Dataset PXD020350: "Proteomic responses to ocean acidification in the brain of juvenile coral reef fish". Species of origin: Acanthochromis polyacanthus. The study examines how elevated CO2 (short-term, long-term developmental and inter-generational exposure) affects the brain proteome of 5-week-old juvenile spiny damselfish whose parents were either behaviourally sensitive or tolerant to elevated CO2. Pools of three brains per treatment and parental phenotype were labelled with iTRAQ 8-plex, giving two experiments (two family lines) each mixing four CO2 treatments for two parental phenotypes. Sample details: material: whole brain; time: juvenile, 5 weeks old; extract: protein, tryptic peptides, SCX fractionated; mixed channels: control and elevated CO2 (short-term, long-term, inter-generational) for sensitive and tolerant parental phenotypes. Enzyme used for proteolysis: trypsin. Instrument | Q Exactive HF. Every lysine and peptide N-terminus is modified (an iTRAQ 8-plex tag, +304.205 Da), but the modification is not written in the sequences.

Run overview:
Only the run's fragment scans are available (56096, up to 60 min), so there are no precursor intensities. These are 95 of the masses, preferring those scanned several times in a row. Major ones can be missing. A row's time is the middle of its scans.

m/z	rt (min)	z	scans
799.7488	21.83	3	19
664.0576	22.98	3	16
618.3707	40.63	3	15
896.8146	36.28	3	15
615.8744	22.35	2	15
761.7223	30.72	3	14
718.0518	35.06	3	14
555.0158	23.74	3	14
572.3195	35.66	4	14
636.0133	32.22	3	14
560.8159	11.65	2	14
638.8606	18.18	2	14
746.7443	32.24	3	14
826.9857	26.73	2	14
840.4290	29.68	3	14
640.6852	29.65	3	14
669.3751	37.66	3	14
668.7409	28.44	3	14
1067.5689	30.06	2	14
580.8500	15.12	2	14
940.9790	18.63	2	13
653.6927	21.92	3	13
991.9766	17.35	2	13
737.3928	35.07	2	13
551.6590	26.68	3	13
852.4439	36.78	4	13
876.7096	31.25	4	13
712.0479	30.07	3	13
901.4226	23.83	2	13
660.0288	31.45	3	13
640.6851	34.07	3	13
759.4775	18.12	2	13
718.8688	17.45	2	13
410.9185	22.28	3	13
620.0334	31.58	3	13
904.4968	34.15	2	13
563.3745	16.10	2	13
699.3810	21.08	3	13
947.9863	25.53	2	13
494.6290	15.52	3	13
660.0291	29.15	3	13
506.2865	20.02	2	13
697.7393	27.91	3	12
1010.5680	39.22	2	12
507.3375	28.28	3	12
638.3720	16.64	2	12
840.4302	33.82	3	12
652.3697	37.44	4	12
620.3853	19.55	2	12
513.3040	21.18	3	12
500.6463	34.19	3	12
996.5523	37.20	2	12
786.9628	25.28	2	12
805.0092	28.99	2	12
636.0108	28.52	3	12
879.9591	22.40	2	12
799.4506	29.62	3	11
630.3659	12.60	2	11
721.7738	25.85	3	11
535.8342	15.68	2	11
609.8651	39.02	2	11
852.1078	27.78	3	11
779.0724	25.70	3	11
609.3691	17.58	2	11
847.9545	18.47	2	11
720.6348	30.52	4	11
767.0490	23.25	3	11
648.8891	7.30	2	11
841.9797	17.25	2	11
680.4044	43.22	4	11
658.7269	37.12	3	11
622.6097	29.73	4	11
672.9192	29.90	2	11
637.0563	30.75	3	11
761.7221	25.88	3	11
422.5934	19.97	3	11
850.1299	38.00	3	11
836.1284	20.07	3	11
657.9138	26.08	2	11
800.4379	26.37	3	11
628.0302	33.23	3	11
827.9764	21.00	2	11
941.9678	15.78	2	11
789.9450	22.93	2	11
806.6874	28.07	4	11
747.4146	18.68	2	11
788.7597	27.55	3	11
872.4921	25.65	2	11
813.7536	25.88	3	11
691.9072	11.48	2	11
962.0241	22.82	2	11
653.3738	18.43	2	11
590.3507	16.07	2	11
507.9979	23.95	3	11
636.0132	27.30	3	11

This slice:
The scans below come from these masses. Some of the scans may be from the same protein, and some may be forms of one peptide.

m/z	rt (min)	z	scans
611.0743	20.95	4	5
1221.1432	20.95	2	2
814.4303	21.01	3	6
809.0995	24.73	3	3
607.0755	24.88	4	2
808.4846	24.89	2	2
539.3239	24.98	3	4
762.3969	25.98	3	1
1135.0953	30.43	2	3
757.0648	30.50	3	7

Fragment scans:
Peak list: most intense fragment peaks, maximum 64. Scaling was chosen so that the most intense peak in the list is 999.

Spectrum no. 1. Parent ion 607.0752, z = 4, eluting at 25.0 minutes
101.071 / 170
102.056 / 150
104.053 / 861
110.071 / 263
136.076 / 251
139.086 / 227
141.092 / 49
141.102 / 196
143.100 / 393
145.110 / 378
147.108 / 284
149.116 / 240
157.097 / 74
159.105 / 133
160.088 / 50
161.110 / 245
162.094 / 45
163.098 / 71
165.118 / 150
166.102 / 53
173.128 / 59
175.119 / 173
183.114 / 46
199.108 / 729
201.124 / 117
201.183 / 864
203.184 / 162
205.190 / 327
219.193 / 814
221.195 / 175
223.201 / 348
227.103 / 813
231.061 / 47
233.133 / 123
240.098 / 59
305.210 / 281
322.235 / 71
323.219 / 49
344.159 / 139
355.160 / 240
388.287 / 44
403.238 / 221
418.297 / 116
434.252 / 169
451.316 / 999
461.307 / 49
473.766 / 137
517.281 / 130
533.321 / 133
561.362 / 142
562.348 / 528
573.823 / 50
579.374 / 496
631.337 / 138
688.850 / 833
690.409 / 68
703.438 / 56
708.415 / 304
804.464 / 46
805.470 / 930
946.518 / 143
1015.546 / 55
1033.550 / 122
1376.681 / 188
Peak assignments: 451.316: y1; 579.374: y2; 708.415: y3; 805.470: y4; 403.238: y4++; 461.307: b1; 703.438: b3; 946.518: b6; 473.766: b6++; 1033.550: b7; 517.281: b7++; 573.823: b8++; 631.337: b9++; 1376.681: b10; 688.850: b10++; 561.362: y2-H2O; 562.348: y2-NH3; 690.409: y3-H2O; 1015.546: b7-H2O; 355.160: internal-PEQ; 101.071: Q immonium; 102.056: E immonium; 104.053: M immonium; 305.210: tag ion
Rank 1: RLEAGDSIDDLMPEQK - high
Protein: creatine kinase (CKB, A0A3Q1GAZ8)

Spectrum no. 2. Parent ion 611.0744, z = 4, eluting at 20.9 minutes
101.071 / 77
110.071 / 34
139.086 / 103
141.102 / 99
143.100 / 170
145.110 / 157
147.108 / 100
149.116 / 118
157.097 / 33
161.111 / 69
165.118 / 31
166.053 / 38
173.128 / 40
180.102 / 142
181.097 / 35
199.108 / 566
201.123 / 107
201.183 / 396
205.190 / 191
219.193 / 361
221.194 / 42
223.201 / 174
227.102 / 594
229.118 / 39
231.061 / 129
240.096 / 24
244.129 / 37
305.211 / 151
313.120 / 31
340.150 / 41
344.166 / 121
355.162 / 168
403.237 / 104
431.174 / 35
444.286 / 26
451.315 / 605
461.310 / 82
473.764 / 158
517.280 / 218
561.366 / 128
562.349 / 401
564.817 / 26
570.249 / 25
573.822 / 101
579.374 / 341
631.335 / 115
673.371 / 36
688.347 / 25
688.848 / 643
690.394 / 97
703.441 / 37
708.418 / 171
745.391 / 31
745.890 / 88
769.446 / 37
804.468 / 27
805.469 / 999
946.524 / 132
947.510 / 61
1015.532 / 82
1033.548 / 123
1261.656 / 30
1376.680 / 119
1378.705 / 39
Against scan 1, the neutral mass is about 16.00 Da heavier. The peaks in common include that scan's b9++, b10, b10++, y1, y2, y3, y4 and y4++.
Peak assignments: 451.315: y1; 579.374: y2; 708.418: y3; 805.469: y4; 403.237: y4++; 461.310: b1; 703.441: b3; 946.524: b6; 473.764: b6++; 1033.548: b7; 517.280: b7++; 573.822: b8++; 1261.656: b9; 631.335: b9++; 1376.680: b10; 688.848: b10++; 745.391: b11++; 561.366: y2-H2O; 562.349: y2-NH3; 1015.532: b7-H2O; 564.817: b8-H2O++; 173.128: internal-SI-CO; 199.108: internal-PE-CO; 201.123: internal-SI; 227.102: internal-PE; 229.118: internal-ID; 231.061: internal-DD; 355.162: internal-PEQ; 431.174: internal-DSID; 101.071: Q immonium; 305.211: tag ion
Rank 1: RLEAGDSIDDLM[Oxidation]PEQK - high
Protein: creatine kinase (CKB, A0A3Q1GAZ8)

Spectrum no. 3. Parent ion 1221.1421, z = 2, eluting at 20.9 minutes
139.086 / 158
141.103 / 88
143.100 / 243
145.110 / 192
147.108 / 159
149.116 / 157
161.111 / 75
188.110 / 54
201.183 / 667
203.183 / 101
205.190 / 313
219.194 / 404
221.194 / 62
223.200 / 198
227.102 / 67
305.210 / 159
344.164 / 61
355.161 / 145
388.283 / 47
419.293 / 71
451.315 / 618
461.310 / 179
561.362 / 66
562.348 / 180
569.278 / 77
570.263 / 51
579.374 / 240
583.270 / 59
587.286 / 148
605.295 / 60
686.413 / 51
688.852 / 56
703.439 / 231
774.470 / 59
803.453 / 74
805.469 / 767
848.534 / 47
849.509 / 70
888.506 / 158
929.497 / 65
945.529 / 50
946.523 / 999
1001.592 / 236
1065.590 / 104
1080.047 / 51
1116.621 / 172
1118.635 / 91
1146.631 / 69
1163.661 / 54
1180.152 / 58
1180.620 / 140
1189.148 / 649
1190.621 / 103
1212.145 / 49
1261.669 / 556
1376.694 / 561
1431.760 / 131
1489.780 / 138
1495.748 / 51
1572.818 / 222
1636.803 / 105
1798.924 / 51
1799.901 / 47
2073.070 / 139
The same neutral mass as scan 2, at another charge and at about the same time. The peaks in common include that scan's b3, b6, b9, b10, b10++, y1, y2 and y4.
Peak assignments: 451.315: y1; 579.374: y2; 805.469: y4; 1065.590: y6; 1180.620: y7; 1495.748: y10; 461.310: b1; 703.439: b3; 774.470: b4; 946.523: b6; 1146.631: b8; 1261.669: b9; 1376.694: b10; 688.852: b10++; 1489.780: b11; 1636.803: b12; 561.362: y2-H2O; 562.348: y2-NH3; 888.506: y5-CH4SO; 1001.592: y6-CH4SO; 1116.621: y7-CH4SO; 1431.760: y10-CH4SO; 686.413: b3-NH3; 929.497: b6-NH3; 1572.818: b12-CH4SO; 1189.148: p-CH4SO++; 1212.145: p-H2O++; 227.102: internal-PE; 355.161: internal-PEQ; 305.210: tag ion
Rank 1: RLEAGDSIDDLM[Oxidation]PEQK - high
Protein: creatine kinase (CKB, A0A3Q1GAZ8)

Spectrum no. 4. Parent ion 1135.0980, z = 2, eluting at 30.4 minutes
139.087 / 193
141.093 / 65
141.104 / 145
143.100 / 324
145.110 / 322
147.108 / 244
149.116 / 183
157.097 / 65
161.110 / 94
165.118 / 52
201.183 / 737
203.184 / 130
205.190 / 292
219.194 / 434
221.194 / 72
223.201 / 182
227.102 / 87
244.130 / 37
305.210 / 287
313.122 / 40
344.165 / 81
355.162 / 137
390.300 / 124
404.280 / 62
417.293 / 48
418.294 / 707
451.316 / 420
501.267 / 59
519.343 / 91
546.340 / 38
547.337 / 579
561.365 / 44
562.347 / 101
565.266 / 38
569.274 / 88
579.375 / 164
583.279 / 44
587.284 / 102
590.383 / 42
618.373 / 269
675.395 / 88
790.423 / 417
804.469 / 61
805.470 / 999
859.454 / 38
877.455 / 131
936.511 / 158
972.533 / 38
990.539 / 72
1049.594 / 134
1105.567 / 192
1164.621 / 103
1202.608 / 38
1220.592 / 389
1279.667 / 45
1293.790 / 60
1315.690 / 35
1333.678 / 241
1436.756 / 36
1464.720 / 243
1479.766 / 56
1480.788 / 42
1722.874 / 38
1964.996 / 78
Compared with scan 1, the neutral mass is about 156.09 Da lighter. Recurring here: that scan's y1, y2 and y4. Shifted by that mass: that scan's b3 to 547.337 (b2 here), b6 to 790.423 (b5 here), b7 to 877.455 (b6 here), b10 to 1220.592 (b9 here).
Peak assignments: 451.316: y1; 579.375: y2; 805.470: y4; 936.511: y5; 1049.594: y6; 1164.621: y7; 1479.766: y10; 418.294: b1; 547.337: b2; 618.373: b3; 675.395: b4; 790.423: b5; 877.455: b6; 990.539: b7; 1105.567: b8; 1220.592: b9; 1333.678: b10; 1464.720: b11; 561.365: y2-H2O; 562.347: y2-NH3; 972.533: b7-H2O; 390.300: a1; 519.343: a2; 590.383: a3; 227.102: internal-PE; 355.162: internal-PEQ; 305.210: tag ion
Rank 1: LEAGDSIDDLMPEQK - high
Protein: creatine kinase (CKB, A0A3Q1GAZ8)

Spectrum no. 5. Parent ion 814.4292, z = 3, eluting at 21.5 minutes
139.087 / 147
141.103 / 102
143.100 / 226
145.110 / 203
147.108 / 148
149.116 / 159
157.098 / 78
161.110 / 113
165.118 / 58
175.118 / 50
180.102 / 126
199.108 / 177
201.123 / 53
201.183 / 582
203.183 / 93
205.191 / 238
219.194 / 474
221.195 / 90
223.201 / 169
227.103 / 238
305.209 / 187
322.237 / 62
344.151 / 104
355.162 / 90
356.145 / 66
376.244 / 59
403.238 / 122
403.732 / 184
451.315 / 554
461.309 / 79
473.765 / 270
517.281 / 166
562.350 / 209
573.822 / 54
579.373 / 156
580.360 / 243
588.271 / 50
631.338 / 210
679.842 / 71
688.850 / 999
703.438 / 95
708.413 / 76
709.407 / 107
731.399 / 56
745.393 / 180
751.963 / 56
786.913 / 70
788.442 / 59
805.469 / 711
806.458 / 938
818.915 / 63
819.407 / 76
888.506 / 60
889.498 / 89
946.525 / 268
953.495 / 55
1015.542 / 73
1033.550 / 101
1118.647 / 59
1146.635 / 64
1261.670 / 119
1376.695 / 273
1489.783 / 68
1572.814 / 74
Same neutral mass as scan 2, at another charge. Recurring here: that scan's b10, b10++, b11++, y1, y2, y3, y4 and y4++.
Peak assignments: 451.315: y1; 579.373: y2; 708.413: y3; 805.469: y4; 403.238: y4++; 461.309: b1; 703.438: b3; 946.525: b6; 473.765: b6++; 1033.550: b7; 517.281: b7++; 1146.635: b8; 573.822: b8++; 1261.670: b9; 631.338: b9++; 1376.695: b10; 688.850: b10++; 1489.783: b11; 745.393: b11++; 818.915: b12++; 562.350: y2-NH3; 788.442: y4-NH3; 888.506: y5-CH4SO; 1015.542: b7-H2O; 679.842: b10-H2O++; 1572.814: b12-CH4SO; 1118.647: a8; 199.108: internal-PE-CO; 201.123: internal-SI; 227.103: internal-PE; 355.162: internal-PEQ; 305.209: tag ion
Rank 1: RLEAGDSIDDLM[Oxidation]PEQK - high
Protein: creatine kinase (CKB, A0A3Q1GAZ8)

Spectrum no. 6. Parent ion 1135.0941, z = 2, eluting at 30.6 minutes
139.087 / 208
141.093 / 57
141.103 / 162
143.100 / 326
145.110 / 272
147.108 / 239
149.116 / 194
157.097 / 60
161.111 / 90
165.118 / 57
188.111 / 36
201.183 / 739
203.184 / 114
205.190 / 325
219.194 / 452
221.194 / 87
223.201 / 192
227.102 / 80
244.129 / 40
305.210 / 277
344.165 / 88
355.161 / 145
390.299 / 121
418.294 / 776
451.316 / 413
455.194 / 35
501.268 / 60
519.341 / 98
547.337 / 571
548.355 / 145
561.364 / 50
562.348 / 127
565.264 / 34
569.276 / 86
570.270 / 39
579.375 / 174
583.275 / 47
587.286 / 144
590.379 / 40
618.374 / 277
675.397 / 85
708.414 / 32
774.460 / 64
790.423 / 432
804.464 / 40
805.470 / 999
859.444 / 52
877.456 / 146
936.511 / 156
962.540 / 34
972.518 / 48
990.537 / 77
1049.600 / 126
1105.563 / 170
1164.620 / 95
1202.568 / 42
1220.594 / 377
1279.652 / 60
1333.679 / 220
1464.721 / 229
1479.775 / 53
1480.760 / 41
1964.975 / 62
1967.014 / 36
Same precursor as scan 4 and at about the same time. The peaks in common include scan 4's b11, y1, y2, y4, y5, y6, y7 and y10.
Peak assignments: 451.316: y1; 579.375: y2; 708.414: y3; 805.470: y4; 936.511: y5; 1049.600: y6; 1164.620: y7; 1279.652: y8; 1479.775: y10; 418.294: b1; 547.337: b2; 618.374: b3; 675.397: b4; 790.423: b5; 877.456: b6; 990.537: b7; 1105.563: b8; 1220.594: b9; 1333.679: b10; 1464.721: b11; 561.364: y2-H2O; 562.348: y2-NH3; 859.444: b6-H2O; 972.518: b7-H2O; 1202.568: b9-H2O; 390.299: a1; 519.341: a2; 590.379: a3; 962.540: a7; 227.102: internal-PE; 355.161: internal-PEQ; 305.210: tag ion
Rank 1: LEAGDSIDDLMPEQK - high
Protein: creatine kinase (CKB, A0A3Q1GAZ8)

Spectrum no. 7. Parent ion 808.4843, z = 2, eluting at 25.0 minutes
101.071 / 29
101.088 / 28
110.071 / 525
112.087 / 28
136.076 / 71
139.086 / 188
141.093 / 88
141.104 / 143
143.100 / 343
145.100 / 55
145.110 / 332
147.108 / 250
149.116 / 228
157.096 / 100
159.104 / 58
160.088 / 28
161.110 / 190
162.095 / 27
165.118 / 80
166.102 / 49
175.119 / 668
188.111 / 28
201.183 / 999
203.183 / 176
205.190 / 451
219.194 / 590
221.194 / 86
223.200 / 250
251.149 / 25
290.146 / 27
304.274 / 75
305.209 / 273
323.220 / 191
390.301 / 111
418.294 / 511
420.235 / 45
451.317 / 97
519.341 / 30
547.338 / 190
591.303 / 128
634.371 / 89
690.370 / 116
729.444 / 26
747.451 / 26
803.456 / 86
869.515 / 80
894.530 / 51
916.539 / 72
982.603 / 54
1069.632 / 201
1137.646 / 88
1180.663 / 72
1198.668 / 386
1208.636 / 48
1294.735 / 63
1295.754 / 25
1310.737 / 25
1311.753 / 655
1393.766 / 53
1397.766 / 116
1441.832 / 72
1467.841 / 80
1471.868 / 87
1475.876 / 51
Peak assignments: 175.119: y1; 290.146: y2; 869.515: y4; 982.603: y5; 1069.632: y6; 1198.668: y7; 418.294: b1; 547.338: b2; 634.371: b3; 747.451: b4; 894.530: b5; 1441.832: b7; 1180.663: y7-H2O; 729.444: b4-H2O; 390.301: a1; 519.341: a2; 112.087: R-NH3 immonium
Rank 1: IESLFKDR - high
Protein: creatine kinase (CKB, A0A3Q1GAZ8)

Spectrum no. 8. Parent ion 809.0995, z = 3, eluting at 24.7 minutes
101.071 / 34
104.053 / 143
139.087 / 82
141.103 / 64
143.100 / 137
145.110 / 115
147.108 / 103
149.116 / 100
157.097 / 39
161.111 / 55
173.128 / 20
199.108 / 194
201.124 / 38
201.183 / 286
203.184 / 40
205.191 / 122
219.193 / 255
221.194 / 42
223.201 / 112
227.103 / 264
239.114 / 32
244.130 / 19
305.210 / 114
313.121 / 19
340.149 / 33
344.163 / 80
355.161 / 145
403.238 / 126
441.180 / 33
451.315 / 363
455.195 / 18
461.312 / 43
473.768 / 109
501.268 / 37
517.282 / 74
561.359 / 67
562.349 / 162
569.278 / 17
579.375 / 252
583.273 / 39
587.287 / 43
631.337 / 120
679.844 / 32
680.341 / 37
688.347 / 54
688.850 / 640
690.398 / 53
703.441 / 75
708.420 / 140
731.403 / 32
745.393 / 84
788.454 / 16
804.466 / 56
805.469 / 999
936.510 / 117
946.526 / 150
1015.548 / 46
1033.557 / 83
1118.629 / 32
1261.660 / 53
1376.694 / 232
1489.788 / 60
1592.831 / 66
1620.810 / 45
The same neutral mass as scan 1, in a different charge state and at about the same time. Shared peaks include that scan's b9++, b10, b10++, y1, y2, y3, y4 and y4++.
Peak assignments: 451.315: y1; 579.375: y2; 708.420: y3; 805.469: y4; 403.238: y4++; 936.510: y5; 461.312: b1; 703.441: b3; 946.526: b6; 473.768: b6++; 1033.557: b7; 517.282: b7++; 1261.660: b9; 631.337: b9++; 1376.694: b10; 688.850: b10++; 1489.788: b11; 745.393: b11++; 1620.810: b12; 562.349: y2-NH3; 1015.548: b7-H2O; 679.844: b10-H2O++; 680.341: b10-NH3++; 1592.831: a12; 173.128: internal-SI-CO; 199.108: internal-PE-CO; 201.124: internal-SI; 227.103: internal-PE; 355.161: internal-PEQ; 101.071: Q immonium; 104.053: M immonium; 305.210: tag ion
Rank 1: RLEAGDSIDDLMPEQK - high
Protein: creatine kinase (CKB, A0A3Q1GAZ8)

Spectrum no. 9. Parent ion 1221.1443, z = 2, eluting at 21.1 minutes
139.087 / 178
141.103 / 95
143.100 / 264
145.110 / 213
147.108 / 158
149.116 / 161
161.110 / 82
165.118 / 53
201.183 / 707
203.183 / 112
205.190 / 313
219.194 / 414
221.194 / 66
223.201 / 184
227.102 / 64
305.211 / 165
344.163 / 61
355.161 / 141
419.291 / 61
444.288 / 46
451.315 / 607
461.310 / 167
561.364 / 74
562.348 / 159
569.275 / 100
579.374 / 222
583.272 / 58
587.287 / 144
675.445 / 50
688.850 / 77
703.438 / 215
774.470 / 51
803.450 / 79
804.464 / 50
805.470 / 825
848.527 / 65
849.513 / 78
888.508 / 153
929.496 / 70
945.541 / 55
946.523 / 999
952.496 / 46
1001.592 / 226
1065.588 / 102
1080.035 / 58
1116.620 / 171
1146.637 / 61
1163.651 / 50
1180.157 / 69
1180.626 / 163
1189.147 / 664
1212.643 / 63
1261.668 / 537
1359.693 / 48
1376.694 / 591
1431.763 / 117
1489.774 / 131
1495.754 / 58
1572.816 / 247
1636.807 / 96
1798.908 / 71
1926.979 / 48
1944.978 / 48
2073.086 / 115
Same precursor as scan 3 and at about the same time. The peaks in common include scan 3's b10++, b11, b12, y1, y2, y4, y6 and y10.
Peak assignments: 451.315: y1; 579.374: y2; 805.470: y4; 952.496: y5; 1065.588: y6; 1495.754: y10; 461.310: b1; 703.438: b3; 774.470: b4; 946.523: b6; 1146.637: b8; 1261.668: b9; 1376.694: b10; 688.850: b10++; 1489.774: b11; 1636.807: b12; 561.364: y2-H2O; 562.348: y2-NH3; 888.508: y5-CH4SO; 1001.592: y6-CH4SO; 1116.620: y7-CH4SO; 1431.763: y10-CH4SO; 929.496: b6-NH3; 1572.816: b12-CH4SO; 1798.908: b14-CH4SO; 675.445: a3; 1189.147: p-CH4SO++; 227.102: internal-PE; 355.161: internal-PEQ; 305.211: tag ion
Rank 1: RLEAGDSIDDLM[Oxidation]PEQK - high
Protein: creatine kinase (CKB, A0A3Q1GAZ8)

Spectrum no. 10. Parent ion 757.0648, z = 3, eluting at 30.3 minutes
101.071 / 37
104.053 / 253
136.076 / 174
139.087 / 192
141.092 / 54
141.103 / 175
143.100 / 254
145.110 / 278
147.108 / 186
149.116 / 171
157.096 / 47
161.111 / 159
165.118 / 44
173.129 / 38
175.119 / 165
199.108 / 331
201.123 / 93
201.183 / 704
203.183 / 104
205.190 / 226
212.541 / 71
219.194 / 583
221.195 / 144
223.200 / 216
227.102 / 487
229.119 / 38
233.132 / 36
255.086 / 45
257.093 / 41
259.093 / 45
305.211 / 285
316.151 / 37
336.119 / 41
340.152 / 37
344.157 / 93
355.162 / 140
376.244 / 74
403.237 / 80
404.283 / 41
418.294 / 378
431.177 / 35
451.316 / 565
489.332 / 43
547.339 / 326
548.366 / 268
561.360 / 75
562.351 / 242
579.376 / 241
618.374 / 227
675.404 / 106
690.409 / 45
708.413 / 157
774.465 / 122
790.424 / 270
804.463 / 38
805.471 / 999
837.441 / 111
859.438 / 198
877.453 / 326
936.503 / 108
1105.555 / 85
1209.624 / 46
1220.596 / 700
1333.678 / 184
Same neutral mass as scan 6, in a different charge state and at about the same time. Recurring here: that scan's b8, b9, b10, y1, y2, y3, y4 and y5.
Peak assignments: 451.316: y1; 579.376: y2; 708.413: y3; 805.471: y4; 403.237: y4++; 936.503: y5; 418.294: b1; 547.339: b2; 618.374: b3; 675.404: b4; 790.424: b5; 877.453: b6; 1105.555: b8; 1220.596: b9; 1333.678: b10; 561.360: y2-H2O; 562.351: y2-NH3; 690.409: y3-H2O; 859.438: b6-H2O; 173.129: internal-SI-CO; 199.108: internal-PE-CO; 201.123: internal-SI; 227.102: internal-PE; 229.119: internal-ID; 316.151: internal-DSI; 355.162: internal-PEQ; 431.177: internal-DSID; 101.071: Q immonium; 104.053: M immonium; 305.211: tag ion
Rank 1: LEAGDSIDDLMPEQK - high
Protein: creatine kinase (CKB, A0A3Q1GAZ8)

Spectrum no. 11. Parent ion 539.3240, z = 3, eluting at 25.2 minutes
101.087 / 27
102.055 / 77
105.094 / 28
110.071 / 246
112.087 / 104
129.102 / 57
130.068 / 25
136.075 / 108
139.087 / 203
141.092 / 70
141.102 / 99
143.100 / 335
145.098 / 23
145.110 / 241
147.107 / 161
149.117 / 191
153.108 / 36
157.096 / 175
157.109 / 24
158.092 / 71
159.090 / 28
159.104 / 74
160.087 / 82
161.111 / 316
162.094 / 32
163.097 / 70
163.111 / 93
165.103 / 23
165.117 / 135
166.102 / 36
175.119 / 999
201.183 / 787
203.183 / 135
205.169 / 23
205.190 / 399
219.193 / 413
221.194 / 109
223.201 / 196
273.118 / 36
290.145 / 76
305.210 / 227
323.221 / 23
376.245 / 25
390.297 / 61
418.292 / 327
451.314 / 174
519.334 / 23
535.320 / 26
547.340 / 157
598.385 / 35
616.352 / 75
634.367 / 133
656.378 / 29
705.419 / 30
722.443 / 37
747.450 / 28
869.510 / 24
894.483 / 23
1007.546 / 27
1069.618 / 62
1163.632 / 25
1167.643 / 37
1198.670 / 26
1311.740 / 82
Same neutral mass as scan 7, in a different charge state and at about the same time. The peaks in common include that scan's b2, b3, b4, y1, y2, y4, y6 and y7.
Peak assignments: 175.119: y1; 290.145: y2; 722.443: y3; 869.510: y4; 1069.618: y6; 535.320: y6++; 1198.670: y7; 418.292: b1; 547.340: b2; 634.367: b3; 747.450: b4; 157.109: y1-H2O; 158.092: y1-NH3; 273.118: y2-NH3; 705.419: y3-NH3; 616.352: b3-H2O; 390.297: a1; 102.055: E immonium; 112.087: R-NH3 immonium; 305.210: tag ion
Rank 1: IESLFKDR - high
Protein: creatine kinase (CKB, A0A3Q1GAZ8)

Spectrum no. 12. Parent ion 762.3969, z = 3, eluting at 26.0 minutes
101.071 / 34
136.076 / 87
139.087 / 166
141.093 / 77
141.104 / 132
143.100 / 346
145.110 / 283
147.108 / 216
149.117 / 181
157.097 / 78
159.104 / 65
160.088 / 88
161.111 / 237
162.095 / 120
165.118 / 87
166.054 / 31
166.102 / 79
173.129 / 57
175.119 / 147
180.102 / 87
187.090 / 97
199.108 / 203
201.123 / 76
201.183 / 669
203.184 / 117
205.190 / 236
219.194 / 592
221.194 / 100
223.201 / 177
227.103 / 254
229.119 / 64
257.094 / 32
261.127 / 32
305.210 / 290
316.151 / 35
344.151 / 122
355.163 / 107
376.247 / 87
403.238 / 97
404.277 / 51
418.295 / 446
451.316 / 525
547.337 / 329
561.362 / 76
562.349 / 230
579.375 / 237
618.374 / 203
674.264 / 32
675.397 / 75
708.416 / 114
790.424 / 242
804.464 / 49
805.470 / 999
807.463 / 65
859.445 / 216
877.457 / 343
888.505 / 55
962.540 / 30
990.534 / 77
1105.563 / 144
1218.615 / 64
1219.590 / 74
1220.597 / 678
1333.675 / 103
Relative to scan 4, this peptide measures about 15.99 Da heavier. Recurring here: that scan's b6, b7, b8, b9, b10, y1, y2 and y4.
Peak assignments: 451.316: y1; 579.375: y2; 708.416: y3; 805.470: y4; 403.238: y4++; 418.295: b1; 547.337: b2; 618.374: b3; 675.397: b4; 790.424: b5; 877.457: b6; 990.534: b7; 1105.563: b8; 1220.597: b9; 1333.675: b10; 561.362: y2-H2O; 562.349: y2-NH3; 888.505: y5-CH4SO; 859.445: b6-H2O; 962.540: a7; 173.129: internal-SI-CO; 199.108: internal-PE-CO; 201.123: internal-SI; 227.103: internal-PE; 229.119: internal-ID; 261.127: internal-LM[Oxidation]; 316.151: internal-DSI; 101.071: Q immonium; 305.210: tag ion
Rank 1: LEAGDSIDDLM[Oxidation]PEQK - high
Protein: creatine kinase (CKB, A0A3Q1GAZ8)

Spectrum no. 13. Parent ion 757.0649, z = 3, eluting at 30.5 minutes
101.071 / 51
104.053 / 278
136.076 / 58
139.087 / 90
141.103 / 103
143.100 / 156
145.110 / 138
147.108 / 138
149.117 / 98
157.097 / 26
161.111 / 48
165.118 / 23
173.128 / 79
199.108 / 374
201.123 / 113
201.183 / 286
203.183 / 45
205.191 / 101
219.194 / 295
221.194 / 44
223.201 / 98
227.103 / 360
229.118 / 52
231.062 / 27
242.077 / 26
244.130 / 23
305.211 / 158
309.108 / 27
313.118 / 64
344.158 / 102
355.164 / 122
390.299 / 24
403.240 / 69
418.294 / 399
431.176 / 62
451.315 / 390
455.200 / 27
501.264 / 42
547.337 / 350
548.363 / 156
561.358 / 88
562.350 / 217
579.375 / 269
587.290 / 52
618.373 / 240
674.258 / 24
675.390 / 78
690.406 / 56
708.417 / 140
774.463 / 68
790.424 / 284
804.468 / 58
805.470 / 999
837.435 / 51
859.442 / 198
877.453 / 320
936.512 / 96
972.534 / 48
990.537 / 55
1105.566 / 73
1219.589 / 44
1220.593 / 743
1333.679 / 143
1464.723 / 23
The same precursor as scan 10 and at about the same time. The peaks in common include scan 10's b9, b10, y1, y2, y3, y4, y4++ and y5.
Peak assignments: 451.315: y1; 579.375: y2; 708.417: y3; 805.470: y4; 403.240: y4++; 936.512: y5; 418.294: b1; 547.337: b2; 618.373: b3; 675.390: b4; 790.424: b5; 877.453: b6; 990.537: b7; 1105.566: b8; 1220.593: b9; 1333.679: b10; 1464.723: b11; 562.350: y2-NH3; 690.406: y3-H2O; 859.442: b6-H2O; 972.534: b7-H2O; 390.299: a1; 173.128: internal-SI-CO; 199.108: internal-PE-CO; 201.123: internal-SI; 227.103: internal-PE; 229.118: internal-ID; 231.062: internal-DD; 431.176: internal-DSID; 101.071: Q immonium; 104.053: M immonium; 305.211: tag ion
Rank 1: LEAGDSIDDLMPEQK - high
Protein: creatine kinase (CKB, A0A3Q1GAZ8)

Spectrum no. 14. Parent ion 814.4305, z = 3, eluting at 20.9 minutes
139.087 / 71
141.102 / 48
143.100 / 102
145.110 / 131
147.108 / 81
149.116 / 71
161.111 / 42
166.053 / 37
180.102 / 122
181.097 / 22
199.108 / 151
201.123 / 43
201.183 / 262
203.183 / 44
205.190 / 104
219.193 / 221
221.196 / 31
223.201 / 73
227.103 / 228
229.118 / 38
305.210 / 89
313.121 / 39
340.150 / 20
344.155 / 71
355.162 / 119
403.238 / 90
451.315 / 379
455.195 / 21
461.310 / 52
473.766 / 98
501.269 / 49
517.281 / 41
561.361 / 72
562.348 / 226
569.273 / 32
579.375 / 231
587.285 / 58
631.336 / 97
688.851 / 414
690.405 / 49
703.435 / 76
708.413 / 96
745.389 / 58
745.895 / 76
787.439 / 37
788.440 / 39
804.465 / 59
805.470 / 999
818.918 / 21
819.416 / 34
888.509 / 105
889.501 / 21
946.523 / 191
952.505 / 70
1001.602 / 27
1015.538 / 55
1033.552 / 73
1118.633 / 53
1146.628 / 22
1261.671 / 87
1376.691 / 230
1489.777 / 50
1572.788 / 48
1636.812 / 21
The same neutral mass as scan 3, in a different charge state and at about the same time. The peaks in common include scan 3's b9, b10, b10++, b11, b12, y1, y2 and y4.
Peak assignments: 451.315: y1; 579.375: y2; 708.413: y3; 805.470: y4; 403.238: y4++; 952.505: y5; 461.310: b1; 703.435: b3; 946.523: b6; 473.766: b6++; 1033.552: b7; 517.281: b7++; 1146.628: b8; 1261.671: b9; 631.336: b9++; 1376.691: b10; 688.851: b10++; 1489.777: b11; 745.389: b11++; 1636.812: b12; 818.918: b12++; 561.361: y2-H2O; 562.348: y2-NH3; 690.405: y3-H2O; 788.440: y4-NH3; 888.509: y5-CH4SO; 1015.538: b7-H2O; 199.108: internal-PE-CO; 201.123: internal-SI; 227.103: internal-PE; 229.118: internal-ID; 355.162: internal-PEQ; 305.210: tag ion; 745.895: b11++ 13C; 819.416: b12++ 13C
Rank 1: RLEAGDSIDDLM[Oxidation]PEQK - high
Protein: creatine kinase (CKB, A0A3Q1GAZ8)

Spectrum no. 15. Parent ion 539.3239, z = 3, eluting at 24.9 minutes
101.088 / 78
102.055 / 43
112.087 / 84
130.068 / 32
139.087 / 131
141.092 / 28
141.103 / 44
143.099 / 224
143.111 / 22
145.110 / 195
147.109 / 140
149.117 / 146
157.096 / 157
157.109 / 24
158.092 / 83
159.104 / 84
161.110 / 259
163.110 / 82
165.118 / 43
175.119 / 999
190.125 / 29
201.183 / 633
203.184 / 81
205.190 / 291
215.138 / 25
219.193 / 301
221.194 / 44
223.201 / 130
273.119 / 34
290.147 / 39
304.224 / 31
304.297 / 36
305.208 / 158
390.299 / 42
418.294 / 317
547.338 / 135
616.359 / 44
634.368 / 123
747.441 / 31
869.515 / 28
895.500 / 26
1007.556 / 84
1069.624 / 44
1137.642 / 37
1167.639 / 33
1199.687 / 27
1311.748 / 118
The same precursor as scan 11 and at about the same time. The peaks in common include that scan's b1, b2, b3, b4, y1, y2, y4 and y6.
Peak assignments: 175.119: y1; 290.147: y2; 869.515: y4; 1069.624: y6; 418.294: b1; 547.338: b2; 634.368: b3; 747.441: b4; 157.109: y1-H2O; 158.092: y1-NH3; 273.119: y2-NH3; 616.359: b3-H2O; 390.299: a1; 102.055: E immonium; 112.087: R-NH3 immonium
Rank 1: IESLFKDR - high
Protein: creatine kinase (CKB, A0A3Q1GAZ8)

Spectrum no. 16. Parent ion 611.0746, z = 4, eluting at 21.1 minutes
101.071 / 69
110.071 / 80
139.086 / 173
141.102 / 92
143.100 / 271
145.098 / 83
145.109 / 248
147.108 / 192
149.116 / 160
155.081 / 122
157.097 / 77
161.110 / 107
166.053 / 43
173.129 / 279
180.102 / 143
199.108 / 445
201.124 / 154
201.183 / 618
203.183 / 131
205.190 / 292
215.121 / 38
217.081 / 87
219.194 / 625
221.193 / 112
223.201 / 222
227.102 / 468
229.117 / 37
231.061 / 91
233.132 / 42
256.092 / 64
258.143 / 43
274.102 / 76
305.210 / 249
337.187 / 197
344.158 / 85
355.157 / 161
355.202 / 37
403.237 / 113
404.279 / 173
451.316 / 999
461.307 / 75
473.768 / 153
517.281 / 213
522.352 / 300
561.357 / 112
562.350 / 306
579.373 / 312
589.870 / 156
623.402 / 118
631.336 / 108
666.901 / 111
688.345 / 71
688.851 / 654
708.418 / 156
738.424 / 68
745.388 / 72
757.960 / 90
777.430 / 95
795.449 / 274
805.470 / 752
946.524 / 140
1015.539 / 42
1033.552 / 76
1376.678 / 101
The same neutral mass as scan 3, in a different charge state and at about the same time. Recurring here: that scan's b1, b6, b10, b10++, y1, y2 and y4.
Peak assignments: 451.316: y1; 579.373: y2; 708.418: y3; 805.470: y4; 403.237: y4++; 461.307: b1; 946.524: b6; 473.768: b6++; 1033.552: b7; 517.281: b7++; 631.336: b9++; 1376.678: b10; 688.851: b10++; 745.388: b11++; 562.350: y2-NH3; 1015.539: b7-H2O; 355.157: internal-PEQ; 101.071: Q immonium; 305.210: tag ion
Rank 1: RLEAGDSIDDLM[Oxidation]PEQK - high
Protein: creatine kinase (CKB, A0A3Q1GAZ8)

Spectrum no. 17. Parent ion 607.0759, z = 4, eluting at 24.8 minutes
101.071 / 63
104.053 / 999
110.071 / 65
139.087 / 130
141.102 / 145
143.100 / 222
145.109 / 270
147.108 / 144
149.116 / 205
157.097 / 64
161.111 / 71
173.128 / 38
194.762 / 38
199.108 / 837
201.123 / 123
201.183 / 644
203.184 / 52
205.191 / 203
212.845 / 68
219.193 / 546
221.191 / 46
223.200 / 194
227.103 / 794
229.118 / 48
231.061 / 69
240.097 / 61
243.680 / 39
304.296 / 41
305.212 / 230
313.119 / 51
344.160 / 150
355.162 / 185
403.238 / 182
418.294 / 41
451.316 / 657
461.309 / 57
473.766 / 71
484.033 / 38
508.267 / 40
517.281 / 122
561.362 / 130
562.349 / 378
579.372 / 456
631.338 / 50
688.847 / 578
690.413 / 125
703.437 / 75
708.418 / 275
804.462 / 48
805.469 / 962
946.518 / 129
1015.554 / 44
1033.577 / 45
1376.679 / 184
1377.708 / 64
The same neutral mass as scan 8, in a different charge state and at about the same time. The peaks in common include that scan's b9++, b10, b10++, y1, y2, y3, y4 and y4++.
Peak assignments: 451.316: y1; 579.372: y2; 708.418: y3; 805.469: y4; 403.238: y4++; 461.309: b1; 703.437: b3; 946.518: b6; 473.766: b6++; 517.281: b7++; 631.338: b9++; 1376.679: b10; 688.847: b10++; 561.362: y2-H2O; 562.349: y2-NH3; 690.413: y3-H2O; 1015.554: b7-H2O; 173.128: internal-SI-CO; 199.108: internal-PE-CO; 201.123: internal-SI; 227.103: internal-PE; 229.118: internal-ID; 231.061: internal-DD; 355.162: internal-PEQ; 101.071: Q immonium; 104.053: M immonium; 305.212: tag ion
Rank 1: RLEAGDSIDDLMPEQK - high
Protein: creatine kinase (CKB, A0A3Q1GAZ8)

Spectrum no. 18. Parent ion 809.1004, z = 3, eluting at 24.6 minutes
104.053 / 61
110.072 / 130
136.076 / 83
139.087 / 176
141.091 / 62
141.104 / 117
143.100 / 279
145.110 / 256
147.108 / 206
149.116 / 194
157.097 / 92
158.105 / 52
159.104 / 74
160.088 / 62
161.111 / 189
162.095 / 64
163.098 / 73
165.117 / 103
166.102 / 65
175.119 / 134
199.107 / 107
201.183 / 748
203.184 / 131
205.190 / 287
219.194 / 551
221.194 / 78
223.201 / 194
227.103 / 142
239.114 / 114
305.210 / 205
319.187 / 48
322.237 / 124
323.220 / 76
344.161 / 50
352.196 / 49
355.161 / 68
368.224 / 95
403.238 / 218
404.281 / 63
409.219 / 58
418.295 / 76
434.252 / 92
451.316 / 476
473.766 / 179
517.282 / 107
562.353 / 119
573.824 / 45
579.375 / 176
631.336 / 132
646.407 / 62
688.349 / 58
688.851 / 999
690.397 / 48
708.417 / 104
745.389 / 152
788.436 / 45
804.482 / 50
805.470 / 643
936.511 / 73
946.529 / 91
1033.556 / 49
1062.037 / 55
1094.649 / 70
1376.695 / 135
The same precursor as scan 8 and at about the same time. Shared peaks include that scan's b10++, b11++, y1, y2, y3, y4, y4++ and y5.
Peak assignments: 451.316: y1; 579.375: y2; 708.417: y3; 805.470: y4; 403.238: y4++; 936.511: y5; 946.529: b6; 473.766: b6++; 1033.556: b7; 517.282: b7++; 573.824: b8++; 631.336: b9++; 1376.695: b10; 688.851: b10++; 745.389: b11++; 562.353: y2-NH3; 788.436: y4-NH3; 355.161: internal-PEQ; 104.053: M immonium; 305.210: tag ion
Rank 1: RLEAGDSIDDLMPEQK - high
Protein: creatine kinase (CKB, A0A3Q1GAZ8)

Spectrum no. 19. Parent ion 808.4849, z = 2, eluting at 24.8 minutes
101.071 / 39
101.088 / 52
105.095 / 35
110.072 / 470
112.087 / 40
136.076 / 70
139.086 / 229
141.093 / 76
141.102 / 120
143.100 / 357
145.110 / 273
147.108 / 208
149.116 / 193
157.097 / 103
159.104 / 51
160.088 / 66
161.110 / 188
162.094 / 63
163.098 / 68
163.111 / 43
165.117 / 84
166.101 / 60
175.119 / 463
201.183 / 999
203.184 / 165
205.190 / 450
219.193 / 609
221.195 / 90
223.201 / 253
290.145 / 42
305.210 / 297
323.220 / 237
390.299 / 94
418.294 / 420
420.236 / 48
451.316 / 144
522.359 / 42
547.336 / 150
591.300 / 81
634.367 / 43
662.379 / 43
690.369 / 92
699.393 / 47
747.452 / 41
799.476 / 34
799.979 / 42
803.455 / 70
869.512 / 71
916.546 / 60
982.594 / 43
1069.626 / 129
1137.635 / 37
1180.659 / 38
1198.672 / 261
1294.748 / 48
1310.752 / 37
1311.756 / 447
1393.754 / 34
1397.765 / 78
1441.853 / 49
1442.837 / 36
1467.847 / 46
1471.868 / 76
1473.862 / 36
The same precursor as scan 7 and at about the same time. Recurring here: scan 7's b4, b7, y1, y2, y4, y5, y6 and y7.
Peak assignments: 175.119: y1; 290.145: y2; 869.512: y4; 982.594: y5; 1069.626: y6; 1198.672: y7; 418.294: b1; 547.336: b2; 634.367: b3; 747.452: b4; 1441.853: b7; 1180.659: y7-H2O; 390.299: a1; 799.476: p-H2O++; 799.979: p-NH3++; 112.087: R-NH3 immonium; 305.210: tag ion
Rank 1: IESLFKDR - high
Protein: creatine kinase (CKB, A0A3Q1GAZ8)

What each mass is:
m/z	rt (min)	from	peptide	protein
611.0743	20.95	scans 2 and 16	RLEAGDSIDDLM[Oxidation]PEQK	CKB
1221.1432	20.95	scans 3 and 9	RLEAGDSIDDLM[Oxidation]PEQK	CKB
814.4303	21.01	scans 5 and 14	RLEAGDSIDDLM[Oxidation]PEQK	CKB
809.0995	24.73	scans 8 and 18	RLEAGDSIDDLMPEQK	CKB
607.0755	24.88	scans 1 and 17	RLEAGDSIDDLMPEQK	CKB
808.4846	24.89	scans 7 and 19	IESLFKDR	CKB
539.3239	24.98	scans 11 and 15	IESLFKDR	CKB
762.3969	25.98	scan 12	LEAGDSIDDLM[Oxidation]PEQK	CKB
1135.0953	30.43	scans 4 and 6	LEAGDSIDDLMPEQK	CKB
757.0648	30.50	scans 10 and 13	LEAGDSIDDLMPEQK	CKB

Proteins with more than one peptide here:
- Scans 1, 2, 3, 4, 5, 6, 7, 8, 9, 10, 11, 12, 13, 14, 15, 16, 17, 18 and 19: 3 peptides of creatine kinase (CKB, A0A3Q1GAZ8). These scans cover residues 260-267 and 366-381 of its 381 residues.